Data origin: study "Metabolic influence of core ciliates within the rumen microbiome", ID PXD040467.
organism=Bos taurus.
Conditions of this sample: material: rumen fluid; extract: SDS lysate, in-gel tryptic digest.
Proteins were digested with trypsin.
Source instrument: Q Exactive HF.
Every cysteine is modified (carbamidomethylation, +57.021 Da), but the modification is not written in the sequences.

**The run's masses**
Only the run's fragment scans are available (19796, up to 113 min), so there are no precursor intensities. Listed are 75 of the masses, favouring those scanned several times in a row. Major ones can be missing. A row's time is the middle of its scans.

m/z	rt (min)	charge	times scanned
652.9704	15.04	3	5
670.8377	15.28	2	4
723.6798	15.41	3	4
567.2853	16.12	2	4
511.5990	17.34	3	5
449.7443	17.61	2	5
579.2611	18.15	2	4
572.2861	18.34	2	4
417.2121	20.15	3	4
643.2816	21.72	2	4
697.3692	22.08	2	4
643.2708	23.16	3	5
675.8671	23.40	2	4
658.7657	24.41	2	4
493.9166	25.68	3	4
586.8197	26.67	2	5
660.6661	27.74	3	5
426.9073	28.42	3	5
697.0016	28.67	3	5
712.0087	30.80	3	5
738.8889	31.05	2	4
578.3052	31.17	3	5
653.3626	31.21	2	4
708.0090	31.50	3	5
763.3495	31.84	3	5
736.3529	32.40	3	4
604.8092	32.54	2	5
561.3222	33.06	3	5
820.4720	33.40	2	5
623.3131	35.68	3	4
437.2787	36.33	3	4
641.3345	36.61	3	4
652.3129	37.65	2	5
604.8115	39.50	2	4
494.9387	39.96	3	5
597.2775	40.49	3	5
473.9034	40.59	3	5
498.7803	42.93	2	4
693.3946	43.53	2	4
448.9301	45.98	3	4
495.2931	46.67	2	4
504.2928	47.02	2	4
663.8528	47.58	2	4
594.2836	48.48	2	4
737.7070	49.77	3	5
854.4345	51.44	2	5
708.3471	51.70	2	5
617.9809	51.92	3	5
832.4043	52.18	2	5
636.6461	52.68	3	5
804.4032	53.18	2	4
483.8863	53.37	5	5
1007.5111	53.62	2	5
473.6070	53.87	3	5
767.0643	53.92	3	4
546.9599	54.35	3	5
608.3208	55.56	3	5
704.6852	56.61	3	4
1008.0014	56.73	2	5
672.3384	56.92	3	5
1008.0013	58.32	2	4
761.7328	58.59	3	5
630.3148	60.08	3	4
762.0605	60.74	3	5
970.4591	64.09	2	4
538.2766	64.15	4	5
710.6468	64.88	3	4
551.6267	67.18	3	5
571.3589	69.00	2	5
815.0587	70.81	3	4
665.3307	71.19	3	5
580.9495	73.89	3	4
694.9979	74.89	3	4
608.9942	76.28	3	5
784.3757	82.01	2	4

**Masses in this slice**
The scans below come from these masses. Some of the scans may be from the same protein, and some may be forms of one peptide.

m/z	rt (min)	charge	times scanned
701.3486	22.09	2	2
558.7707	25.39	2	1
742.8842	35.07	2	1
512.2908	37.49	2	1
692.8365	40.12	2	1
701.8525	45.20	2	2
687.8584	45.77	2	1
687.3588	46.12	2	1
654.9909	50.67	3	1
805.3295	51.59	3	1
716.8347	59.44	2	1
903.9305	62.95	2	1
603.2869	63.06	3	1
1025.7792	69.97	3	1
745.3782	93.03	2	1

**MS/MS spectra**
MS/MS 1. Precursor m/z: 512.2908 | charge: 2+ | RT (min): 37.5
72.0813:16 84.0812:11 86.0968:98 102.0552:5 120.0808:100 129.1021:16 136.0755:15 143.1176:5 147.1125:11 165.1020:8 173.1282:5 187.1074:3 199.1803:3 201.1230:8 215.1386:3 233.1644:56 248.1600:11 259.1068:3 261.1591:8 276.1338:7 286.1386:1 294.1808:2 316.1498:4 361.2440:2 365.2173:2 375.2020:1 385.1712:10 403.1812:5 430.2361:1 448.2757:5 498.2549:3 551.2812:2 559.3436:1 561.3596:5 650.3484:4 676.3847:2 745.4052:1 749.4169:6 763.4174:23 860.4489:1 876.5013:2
Peak labels:
K-NH3 immonium: 84.0812
L/I immonium: 86.0968
F immonium: 120.0808
y1-H2O: 129.1021
y1: 147.1125
internal-IS-CO: 173.1282
internal-IS: 201.1230
internal-IT: 215.1386
a2: 233.1644
y2: 248.1600
b2: 261.1591
internal-ISD: 316.1498
y3: 361.2440
internal-SDIS: 403.1812
y4: 448.2757
y5: 561.3596
y6: 676.3847
y7-H2O: 745.4052
y7: 763.4174
y8: 876.5013
Rank 1: FISDISITK
How sure: confident, 99%

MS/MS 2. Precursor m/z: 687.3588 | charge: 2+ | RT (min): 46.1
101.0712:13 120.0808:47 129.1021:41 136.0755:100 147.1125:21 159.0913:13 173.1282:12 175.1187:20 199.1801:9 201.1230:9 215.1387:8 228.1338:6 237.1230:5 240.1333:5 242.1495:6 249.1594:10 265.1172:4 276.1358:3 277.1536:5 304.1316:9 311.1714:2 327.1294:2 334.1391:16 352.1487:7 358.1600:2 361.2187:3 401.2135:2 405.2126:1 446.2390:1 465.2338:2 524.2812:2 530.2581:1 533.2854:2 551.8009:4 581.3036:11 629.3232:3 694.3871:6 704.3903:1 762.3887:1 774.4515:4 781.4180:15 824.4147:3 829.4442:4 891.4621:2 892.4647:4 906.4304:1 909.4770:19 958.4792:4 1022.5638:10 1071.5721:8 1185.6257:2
Peak labels:
Q immonium: 101.0712
Y immonium: 136.0755
internal-SL-CO: 173.1282
y1: 175.1187
internal-SL: 201.1230
internal-LQ: 242.1495
internal-YL-CO: 249.1594
internal-YL: 277.1536
b3-H2O: 334.1391
b3: 352.1487
y3: 361.2187
internal-YLQ: 405.2126
y8-H2O(2+): 446.2390
b4: 465.2338
y4: 524.2812
y5: 581.3036
y6: 694.3871
y7: 781.4180
y8-H2O: 891.4621
y8: 909.4770
y9: 1022.5638
y10: 1185.6257
Rank 1: TSYLQSLGYSVR
How sure: confident, 99%

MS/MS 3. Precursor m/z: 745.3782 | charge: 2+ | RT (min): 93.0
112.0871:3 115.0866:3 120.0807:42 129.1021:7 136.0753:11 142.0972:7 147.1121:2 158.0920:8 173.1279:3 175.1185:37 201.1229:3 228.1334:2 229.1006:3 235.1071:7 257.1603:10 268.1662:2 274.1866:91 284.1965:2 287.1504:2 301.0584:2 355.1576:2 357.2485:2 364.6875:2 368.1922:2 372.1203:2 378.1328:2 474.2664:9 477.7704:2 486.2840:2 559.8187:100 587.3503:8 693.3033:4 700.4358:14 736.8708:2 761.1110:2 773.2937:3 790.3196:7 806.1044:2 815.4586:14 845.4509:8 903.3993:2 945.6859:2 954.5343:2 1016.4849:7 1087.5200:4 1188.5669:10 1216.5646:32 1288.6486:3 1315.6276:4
Peak labels: no ion series assigned
Rank 1: unassigned

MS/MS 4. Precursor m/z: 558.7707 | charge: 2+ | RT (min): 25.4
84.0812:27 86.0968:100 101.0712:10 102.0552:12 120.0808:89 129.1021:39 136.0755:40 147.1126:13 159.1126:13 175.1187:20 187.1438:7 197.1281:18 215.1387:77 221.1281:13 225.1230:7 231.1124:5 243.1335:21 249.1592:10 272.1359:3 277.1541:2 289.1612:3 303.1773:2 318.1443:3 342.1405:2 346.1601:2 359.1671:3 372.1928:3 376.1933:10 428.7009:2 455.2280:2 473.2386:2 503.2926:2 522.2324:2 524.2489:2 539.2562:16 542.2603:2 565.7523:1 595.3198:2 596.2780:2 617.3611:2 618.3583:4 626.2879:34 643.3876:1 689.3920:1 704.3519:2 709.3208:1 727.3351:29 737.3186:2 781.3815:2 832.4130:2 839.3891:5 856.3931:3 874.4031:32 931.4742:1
Peak labels:
L/I immonium: 86.0968
a1: 102.0552
F immonium: 120.0808
Y immonium: 136.0755
y1: 175.1187
a2: 215.1387
b2-H2O: 225.1230
b2: 243.1335
y2-NH3: 272.1359
y2: 289.1612
y3-NH3: 359.1671
b3-H2O: 372.1928
y3: 376.1933
y7-H2O(2+): 428.7009
b4-H2O: 473.2386
y4-NH3: 522.2324
y4: 539.2562
y5: 626.2879
y6-H2O: 709.3208
y6: 727.3351
y7-H2O: 856.3931
y7: 874.4031
Rank 1: EIFTSYSNR
How sure: confident, 99%

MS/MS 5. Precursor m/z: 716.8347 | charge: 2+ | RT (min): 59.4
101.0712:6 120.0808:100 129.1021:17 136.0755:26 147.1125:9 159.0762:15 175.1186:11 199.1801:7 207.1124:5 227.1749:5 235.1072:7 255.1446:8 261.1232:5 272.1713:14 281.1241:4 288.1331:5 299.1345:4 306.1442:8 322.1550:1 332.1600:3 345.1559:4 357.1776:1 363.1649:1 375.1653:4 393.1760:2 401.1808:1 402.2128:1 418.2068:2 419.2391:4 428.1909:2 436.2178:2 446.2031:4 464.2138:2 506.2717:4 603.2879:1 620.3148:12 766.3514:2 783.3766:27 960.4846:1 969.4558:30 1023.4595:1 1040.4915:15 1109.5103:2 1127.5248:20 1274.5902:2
Peak labels:
F immonium: 120.0808
Y immonium: 136.0755
b2: 159.0762
y1: 175.1186
internal-FS-CO: 207.1124
internal-FS: 235.1072
y2-NH3: 255.1446
y2: 272.1713
b3-H2O: 288.1331
b3: 306.1442
internal-SFP: 332.1600
internal-SAW: 345.1559
internal-GFSA: 363.1649
b4-H2O: 375.1653
b4: 393.1760
y3-NH3: 402.2128
y3: 419.2391
a5: 436.2178
b5-H2O: 446.2031
b5: 464.2138
y4: 506.2717
y5-NH3: 603.2879
y5: 620.3148
y6-NH3: 766.3514
y6: 783.3766
y7: 969.4558
y8-NH3: 1023.4595
y8: 1040.4915
y9-H2O: 1109.5103
y9: 1127.5248
y10: 1274.5902
Rank 1: TGFSAWYNSFPR
How sure: confident, 99%

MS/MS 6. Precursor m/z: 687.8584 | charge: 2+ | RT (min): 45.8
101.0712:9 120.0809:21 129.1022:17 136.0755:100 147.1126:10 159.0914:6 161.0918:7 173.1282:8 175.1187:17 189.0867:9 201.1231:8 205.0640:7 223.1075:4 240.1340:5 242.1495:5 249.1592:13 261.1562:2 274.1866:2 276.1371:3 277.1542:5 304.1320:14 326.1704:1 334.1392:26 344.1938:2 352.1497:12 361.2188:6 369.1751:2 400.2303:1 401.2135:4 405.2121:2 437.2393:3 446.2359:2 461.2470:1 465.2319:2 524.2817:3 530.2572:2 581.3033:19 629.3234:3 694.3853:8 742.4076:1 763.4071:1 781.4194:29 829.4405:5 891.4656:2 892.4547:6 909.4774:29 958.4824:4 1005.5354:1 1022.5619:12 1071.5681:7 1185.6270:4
Peak labels:
Q immonium: 101.0712
Y immonium: 136.0755
a2: 161.0918
internal-SL-CO: 173.1282
y1: 175.1187
b2: 189.0867
internal-SL: 201.1231
internal-LQ: 242.1495
internal-YL-CO: 249.1592
y2: 274.1866
internal-YL: 277.1542
b3-H2O: 334.1392
y3-NH3: 344.1938
b3: 352.1497
y3: 361.2188
internal-YLQ: 405.2121
a4: 437.2393
y8-H2O(2+): 446.2359
b4: 465.2319
y4: 524.2817
y5: 581.3033
y6: 694.3853
y7-H2O: 763.4071
y7: 781.4194
y8-H2O: 891.4656
y8-NH3: 892.4547
y8: 909.4774
y9-NH3: 1005.5354
y9: 1022.5619
y10: 1185.6270
Rank 1: TSYLQSLGYSVR as its M+1 isotope
How sure: confident, 99%

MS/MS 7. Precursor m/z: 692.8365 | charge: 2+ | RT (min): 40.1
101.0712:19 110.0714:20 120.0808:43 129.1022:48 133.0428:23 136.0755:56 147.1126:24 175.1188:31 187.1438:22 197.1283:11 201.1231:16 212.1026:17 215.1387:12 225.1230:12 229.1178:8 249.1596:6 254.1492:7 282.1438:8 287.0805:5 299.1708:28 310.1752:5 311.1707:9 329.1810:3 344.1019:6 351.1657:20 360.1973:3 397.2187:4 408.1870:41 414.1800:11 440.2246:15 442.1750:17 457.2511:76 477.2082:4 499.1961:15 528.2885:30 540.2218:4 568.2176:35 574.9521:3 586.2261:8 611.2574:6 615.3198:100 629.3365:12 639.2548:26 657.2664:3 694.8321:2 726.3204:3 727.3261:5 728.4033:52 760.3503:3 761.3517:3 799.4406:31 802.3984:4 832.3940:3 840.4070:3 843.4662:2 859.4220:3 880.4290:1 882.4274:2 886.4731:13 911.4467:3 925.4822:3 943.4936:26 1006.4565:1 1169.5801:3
Peak labels:
Q immonium: 101.0712
C(cam) immonium: 133.0428
y1: 175.1188
a2: 197.1283
internal-IS: 201.1231
internal-PGG: 212.1026
b2: 225.1230
a3: 254.1492
b3: 282.1438
internal-GSAI: 329.1810
y4: 360.1973
a4: 414.1800
y5-NH3: 440.2246
b4: 442.1750
y5: 457.2511
b5: 499.1961
y6: 528.2885
b6-H2O: 568.2176
b6: 586.2261
y7: 615.3198
b7-H2O: 639.2548
b7: 657.2664
y8: 728.4033
y9: 799.4406
y10: 886.4731
y11-H2O: 925.4822
y11: 943.4936
Rank 1: [Gln->pyro-Glu]-QLGCGSAISAPGGAR
How sure: confident, 99%

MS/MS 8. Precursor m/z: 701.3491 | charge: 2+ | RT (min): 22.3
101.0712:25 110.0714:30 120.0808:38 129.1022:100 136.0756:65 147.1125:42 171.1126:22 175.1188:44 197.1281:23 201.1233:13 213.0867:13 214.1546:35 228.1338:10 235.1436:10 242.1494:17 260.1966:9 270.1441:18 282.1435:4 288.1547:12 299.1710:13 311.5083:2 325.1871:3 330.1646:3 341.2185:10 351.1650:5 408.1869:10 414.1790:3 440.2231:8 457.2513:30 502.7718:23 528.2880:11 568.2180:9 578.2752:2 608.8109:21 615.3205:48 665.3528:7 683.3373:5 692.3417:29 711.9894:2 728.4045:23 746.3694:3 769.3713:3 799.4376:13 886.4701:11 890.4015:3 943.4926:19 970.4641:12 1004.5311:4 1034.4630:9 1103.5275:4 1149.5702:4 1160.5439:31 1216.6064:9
Compared with scan 7, the neutral mass is about 17.03 Da heavier. The peaks in common include scan 7's y1, y5, y6, y7, y8, y9, y10 and y11. Shifted by that mass: scan 7's b2 to 242.1494, b3 to 299.1710.
Peak labels:
a1: 101.0712
y1: 175.1188
a2: 214.1546
b2: 242.1494
b3-NH3: 282.1435
b3: 299.1710
y5-NH3: 440.2231
y5: 457.2513
y6: 528.2880
y7: 615.3205
p-H2O(2+): 692.3417
y8: 728.4045
b8-H2O: 769.3713
y9: 799.4376
y10: 886.4701
y11: 943.4926
y12: 1103.5275
y13: 1160.5439
Rank 1: QLGCGSAISAPGGAR
How sure: confident, 99%

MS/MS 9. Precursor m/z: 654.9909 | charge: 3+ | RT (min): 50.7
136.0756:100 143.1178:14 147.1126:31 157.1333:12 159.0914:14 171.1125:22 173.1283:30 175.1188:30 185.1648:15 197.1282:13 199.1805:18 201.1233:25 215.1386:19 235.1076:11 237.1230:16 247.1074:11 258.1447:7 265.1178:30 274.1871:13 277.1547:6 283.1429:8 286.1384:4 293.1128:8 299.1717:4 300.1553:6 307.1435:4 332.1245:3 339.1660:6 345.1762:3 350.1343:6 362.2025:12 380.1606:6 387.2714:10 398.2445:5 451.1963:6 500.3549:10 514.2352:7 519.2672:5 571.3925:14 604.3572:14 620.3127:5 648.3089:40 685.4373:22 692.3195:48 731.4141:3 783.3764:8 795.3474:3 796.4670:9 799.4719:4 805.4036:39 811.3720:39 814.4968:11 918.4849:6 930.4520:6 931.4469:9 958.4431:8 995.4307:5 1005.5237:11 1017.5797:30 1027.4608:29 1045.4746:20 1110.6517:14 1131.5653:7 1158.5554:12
Peak labels:
Y immonium: 136.0756
y1: 147.1126
internal-SI-CO: 173.1283
internal-SI: 201.1233
internal-FS: 235.1076
y4-H2O(2+): 237.1230
internal-EY-CO: 265.1178
internal-EY: 293.1128
y3-NH3: 345.1762
y3: 362.2025
b9-H2O(2+): 514.2352
b5: 519.2672
a6: 620.3127
b6: 648.3089
y6: 692.3195
a7: 783.3764
y7: 805.4036
b7: 811.3720
y8: 918.4849
b8: 958.4431
y9: 1005.5237
b9-H2O: 1027.4608
b9: 1045.4746
b10: 1158.5554
Rank 1: RGFSAEYFSILSNENTK
How sure: confident, 99%

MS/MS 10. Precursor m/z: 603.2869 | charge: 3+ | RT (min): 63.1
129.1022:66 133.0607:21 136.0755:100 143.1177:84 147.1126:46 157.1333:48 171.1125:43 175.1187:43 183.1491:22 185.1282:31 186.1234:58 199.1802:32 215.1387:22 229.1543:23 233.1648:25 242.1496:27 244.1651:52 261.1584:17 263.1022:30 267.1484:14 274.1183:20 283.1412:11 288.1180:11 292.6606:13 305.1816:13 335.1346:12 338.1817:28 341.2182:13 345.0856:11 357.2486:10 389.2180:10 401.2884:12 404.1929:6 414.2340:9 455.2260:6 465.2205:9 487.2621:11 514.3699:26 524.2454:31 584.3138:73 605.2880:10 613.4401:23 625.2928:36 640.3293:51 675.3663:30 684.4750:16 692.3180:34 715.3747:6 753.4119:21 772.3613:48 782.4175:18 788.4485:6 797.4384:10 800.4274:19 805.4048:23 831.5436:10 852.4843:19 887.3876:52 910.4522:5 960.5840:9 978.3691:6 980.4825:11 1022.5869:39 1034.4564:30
Peak labels:
y1-H2O: 129.1022
Y immonium: 136.0755
y1: 147.1126
b3-H2O: 274.1183
y5: 605.2880
y6: 692.3180
y7: 805.4048
Rank 1: GFSAEYFSILSNENTK as its M+1 isotope
How sure: likely, 80%

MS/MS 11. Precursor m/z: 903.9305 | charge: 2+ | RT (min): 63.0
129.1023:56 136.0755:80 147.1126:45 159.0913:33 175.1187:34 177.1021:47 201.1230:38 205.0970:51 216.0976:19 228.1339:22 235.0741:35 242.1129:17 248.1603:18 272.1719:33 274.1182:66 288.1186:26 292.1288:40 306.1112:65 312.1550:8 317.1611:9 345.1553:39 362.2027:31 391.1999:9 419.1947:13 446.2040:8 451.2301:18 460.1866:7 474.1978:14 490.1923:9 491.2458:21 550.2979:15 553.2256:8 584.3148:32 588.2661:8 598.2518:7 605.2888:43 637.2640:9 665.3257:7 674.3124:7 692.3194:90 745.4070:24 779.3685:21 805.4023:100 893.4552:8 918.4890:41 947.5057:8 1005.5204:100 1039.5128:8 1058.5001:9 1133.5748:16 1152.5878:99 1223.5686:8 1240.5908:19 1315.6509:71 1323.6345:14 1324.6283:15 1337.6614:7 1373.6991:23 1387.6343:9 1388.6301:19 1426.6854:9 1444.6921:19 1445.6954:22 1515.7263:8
Compared with scan 9, this peptide measures about 156.10 Da lighter. The peaks in common include scan 9's y1, y3, y6, y7, y8 and y9.
Peak labels:
y1-H2O: 129.1023
Y immonium: 136.0755
y1: 147.1126
a2: 177.1021
internal-SI: 201.1230
b2: 205.0970
internal-NT: 216.0976
y2: 248.1603
b3-H2O: 274.1182
internal-SAE: 288.1186
b3: 292.1288
b4-H2O: 345.1553
y3: 362.2027
y8-NH3(2+): 451.2301
b5-H2O: 474.1978
y4: 491.2458
y5-NH3: 588.2661
y5: 605.2888
b6-H2O: 637.2640
y6-H2O: 674.3124
y6: 692.3194
y7: 805.4023
y8: 918.4890
y9: 1005.5204
y10: 1152.5878
y11: 1315.6509
y12-H2O: 1426.6854
y12: 1444.6921
y12 iso1: 1445.6954
y13: 1515.7263
Rank 1: GFSAEYFSILSNENTK
How sure: confident, 99%

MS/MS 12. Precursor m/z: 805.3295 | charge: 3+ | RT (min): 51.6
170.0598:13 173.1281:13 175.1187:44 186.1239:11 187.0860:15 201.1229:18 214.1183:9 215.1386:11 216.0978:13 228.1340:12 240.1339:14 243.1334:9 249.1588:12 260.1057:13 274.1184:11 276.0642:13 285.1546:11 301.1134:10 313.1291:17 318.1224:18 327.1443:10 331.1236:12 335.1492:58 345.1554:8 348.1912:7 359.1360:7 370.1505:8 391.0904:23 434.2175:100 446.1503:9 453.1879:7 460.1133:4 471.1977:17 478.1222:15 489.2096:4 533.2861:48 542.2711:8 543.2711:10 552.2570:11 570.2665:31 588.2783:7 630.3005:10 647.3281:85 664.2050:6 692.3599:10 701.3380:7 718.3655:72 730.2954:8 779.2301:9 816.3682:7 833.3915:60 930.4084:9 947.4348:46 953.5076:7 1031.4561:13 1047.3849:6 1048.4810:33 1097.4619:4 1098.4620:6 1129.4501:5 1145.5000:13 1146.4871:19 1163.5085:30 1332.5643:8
Peak labels:
internal-TV-CO: 173.1281
y1: 175.1187
internal-NV-CO: 186.1239
internal-TV: 201.1229
internal-NV: 214.1183
internal-TN: 216.0978
internal-VC: 260.1057
internal-SW: 274.1184
internal-CD: 276.0642
internal-ANV: 285.1546
internal-NDA: 301.1134
b3-H2O: 313.1291
y2-NH3: 318.1224
internal-WGT-H2O: 327.1443
internal-DTN: 331.1236
y2: 335.1492
internal-WGT: 345.1554
b4-H2O: 370.1505
internal-CDD: 391.0904
y3: 434.2175
internal-DTND: 446.1503
b5-H2O: 471.1977
internal-CDDS: 478.1222
b5: 489.2096
y4: 533.2861
b6-H2O: 570.2665
b6: 588.2783
y5-NH3: 630.3005
y5: 647.3281
y6-NH3: 701.3380
y6: 718.3655
b7-H2O: 730.2954
y7-NH3: 816.3682
y7: 833.3915
y8-NH3: 930.4084
y8: 947.4348
y9-NH3: 1031.4561
b10-H2O: 1047.3849
y9: 1048.4810
y10-H2O: 1145.5000
y10-NH3: 1146.4871
y10: 1163.5085
y11-NH3: 1332.5643
Rank 1: GSWGTVCDDSWDTNDANVVCR
How sure: confident, 99%

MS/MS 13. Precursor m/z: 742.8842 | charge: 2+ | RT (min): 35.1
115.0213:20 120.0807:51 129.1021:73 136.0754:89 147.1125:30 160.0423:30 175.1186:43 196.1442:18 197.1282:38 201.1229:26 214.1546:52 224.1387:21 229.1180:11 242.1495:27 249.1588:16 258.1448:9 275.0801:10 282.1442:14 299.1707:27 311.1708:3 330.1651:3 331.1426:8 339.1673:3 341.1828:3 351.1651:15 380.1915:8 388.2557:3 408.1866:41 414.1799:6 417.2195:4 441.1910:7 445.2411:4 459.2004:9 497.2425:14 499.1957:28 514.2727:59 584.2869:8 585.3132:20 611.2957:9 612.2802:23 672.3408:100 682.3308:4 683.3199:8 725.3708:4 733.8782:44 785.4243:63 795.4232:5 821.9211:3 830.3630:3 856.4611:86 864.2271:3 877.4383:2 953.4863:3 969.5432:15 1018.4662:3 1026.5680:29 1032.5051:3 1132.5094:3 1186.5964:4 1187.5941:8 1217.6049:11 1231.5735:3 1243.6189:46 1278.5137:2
Peak labels:
y1: 175.1186
internal-IS: 201.1229
a2: 214.1546
b2-H2O: 224.1387
b2: 242.1495
internal-GCG: 275.0801
b3-NH3: 282.1442
b3: 299.1707
internal-LGC: 331.1426
y4: 417.2195
b4-H2O: 441.1910
b4: 459.2004
y5-NH3: 497.2425
b5-NH3: 499.1957
y5: 514.2727
y6: 585.3132
b6-H2O: 611.2957
b6-NH3: 612.2802
y7: 672.3408
b7-H2O: 682.3308
b7-NH3: 683.3199
p-H2O(2+): 733.8782
y8: 785.4243
b8-H2O: 795.4232
y9: 856.4611
b10-H2O: 953.4863
y10: 969.5432
y11: 1026.5680
y12: 1186.5964
y13: 1243.6189
Rank 1: QLGCGLAISAPGNAR
How sure: confident, 99%

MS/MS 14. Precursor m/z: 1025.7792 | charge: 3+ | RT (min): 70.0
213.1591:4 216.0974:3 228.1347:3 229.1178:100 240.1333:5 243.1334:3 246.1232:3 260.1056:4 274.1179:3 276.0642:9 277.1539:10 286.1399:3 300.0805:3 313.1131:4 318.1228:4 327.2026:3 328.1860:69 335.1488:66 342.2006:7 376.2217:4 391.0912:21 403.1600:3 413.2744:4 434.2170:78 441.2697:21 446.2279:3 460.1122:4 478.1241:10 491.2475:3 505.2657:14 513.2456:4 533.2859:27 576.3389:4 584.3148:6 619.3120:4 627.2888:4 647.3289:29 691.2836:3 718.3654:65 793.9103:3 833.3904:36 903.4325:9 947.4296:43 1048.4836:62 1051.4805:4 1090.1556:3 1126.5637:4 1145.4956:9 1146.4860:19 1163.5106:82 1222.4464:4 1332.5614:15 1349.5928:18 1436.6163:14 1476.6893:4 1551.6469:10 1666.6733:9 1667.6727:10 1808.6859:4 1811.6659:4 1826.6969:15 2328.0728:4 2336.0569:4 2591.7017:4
Peak labels:
internal-VL: 213.1591
internal-TN: 216.0974
b2: 229.1178
internal-SW-CO: 246.1232
internal-VC: 260.1056
internal-SW: 274.1179
internal-CD: 276.0642
internal-LY: 277.1539
y2-NH3: 318.1228
b3: 328.1860
y2: 335.1488
internal-EVL: 342.2006
internal-VLY: 376.2217
internal-CDD: 391.0912
internal-WDT: 403.1600
a4: 413.2744
y3: 434.2170
b4: 441.2697
internal-CDDS: 478.1241
internal-EVLY: 505.2657
y4: 533.2859
y5: 647.3289
y7: 833.3904
y8: 947.4296
y9: 1048.4836
y10-H2O: 1145.4956
y10-NH3: 1146.4860
y10: 1163.5106
y11-NH3: 1332.5614
y11: 1349.5928
y12: 1436.6163
y13: 1551.6469
y14: 1666.6733
y14 iso1: 1667.6727
y15-H2O: 1808.6859
y15: 1826.6969
Rank 1: VEVLYGGSWGTVCDDSWDTNDANVVCR as its M+1 isotope
How sure: confident, 99%

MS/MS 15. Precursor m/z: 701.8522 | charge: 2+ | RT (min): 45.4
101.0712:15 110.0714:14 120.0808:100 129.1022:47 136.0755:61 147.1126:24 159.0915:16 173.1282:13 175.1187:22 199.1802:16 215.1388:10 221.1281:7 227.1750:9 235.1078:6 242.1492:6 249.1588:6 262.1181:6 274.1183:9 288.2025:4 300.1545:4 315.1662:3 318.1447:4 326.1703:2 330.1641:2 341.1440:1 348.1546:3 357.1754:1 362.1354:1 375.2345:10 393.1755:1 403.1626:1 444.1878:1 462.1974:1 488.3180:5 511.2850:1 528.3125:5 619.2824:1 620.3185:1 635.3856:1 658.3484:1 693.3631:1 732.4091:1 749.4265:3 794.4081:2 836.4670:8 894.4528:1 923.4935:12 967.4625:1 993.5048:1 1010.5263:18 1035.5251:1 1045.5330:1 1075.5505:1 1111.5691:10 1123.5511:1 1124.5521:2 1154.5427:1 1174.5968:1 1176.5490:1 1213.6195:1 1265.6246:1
Peak labels:
F immonium: 120.0808
y1: 175.1187
internal-SF: 235.1078
internal-NF: 262.1181
b3-H2O: 274.1183
y2: 288.2025
y3: 375.2345
b4: 393.1755
b5-H2O: 462.1974
y4: 488.3180
y5: 635.3856
y6-NH3: 732.4091
y6: 749.4265
y7: 836.4670
y8: 923.4935
y9-NH3: 993.5048
y9: 1010.5263
y10: 1111.5691
Rank 1: GSFTSSSNFISIR
How sure: confident, 99%

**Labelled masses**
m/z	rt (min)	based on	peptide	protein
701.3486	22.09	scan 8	QLGCGSAISAPGGAR	DMBT1
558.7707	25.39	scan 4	EIFTSYSNR	DMBT1
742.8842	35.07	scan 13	QLGCGLAISAPGNAR	a variant or close relative of DMBT1
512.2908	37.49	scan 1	FISDISITK	DMBT1
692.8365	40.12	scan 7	[Gln->pyro-Glu]-QLGCGSAISAPGGAR	DMBT1
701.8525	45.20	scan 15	GSFTSSSNFISIR	DMBT1
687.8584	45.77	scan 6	TSYLQSLGYSVR as its M+1 isotope	DMBT1
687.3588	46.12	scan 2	TSYLQSLGYSVR	DMBT1
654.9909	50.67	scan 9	RGFSAEYFSILSNENTK	DMBT1
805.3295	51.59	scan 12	GSWGTVCDDSWDTNDANVVCR	DMBT1
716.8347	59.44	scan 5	TGFSAWYNSFPR	DMBT1
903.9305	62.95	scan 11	GFSAEYFSILSNENTK	DMBT1
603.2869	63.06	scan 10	GFSAEYFSILSNENTK as its M+1 isotope (uncertain)	DMBT1, if the peptide is right
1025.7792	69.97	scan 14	VEVLYGGSWGTVCDDSWDTNDANVVCR as its M+1 isotope	DMBT1
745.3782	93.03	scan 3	unassigned	-

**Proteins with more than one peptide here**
- Scans 1, 2, 4, 5, 6, 7, 8, 9, 11, 12, 13, 14 and 15: 11 peptides of Scavenger receptor cysteine-rich domain-containing protein DMBT1 (DMBT1, A0A3Q1MI76) or of its close relatives. Scan 10 may belong here too.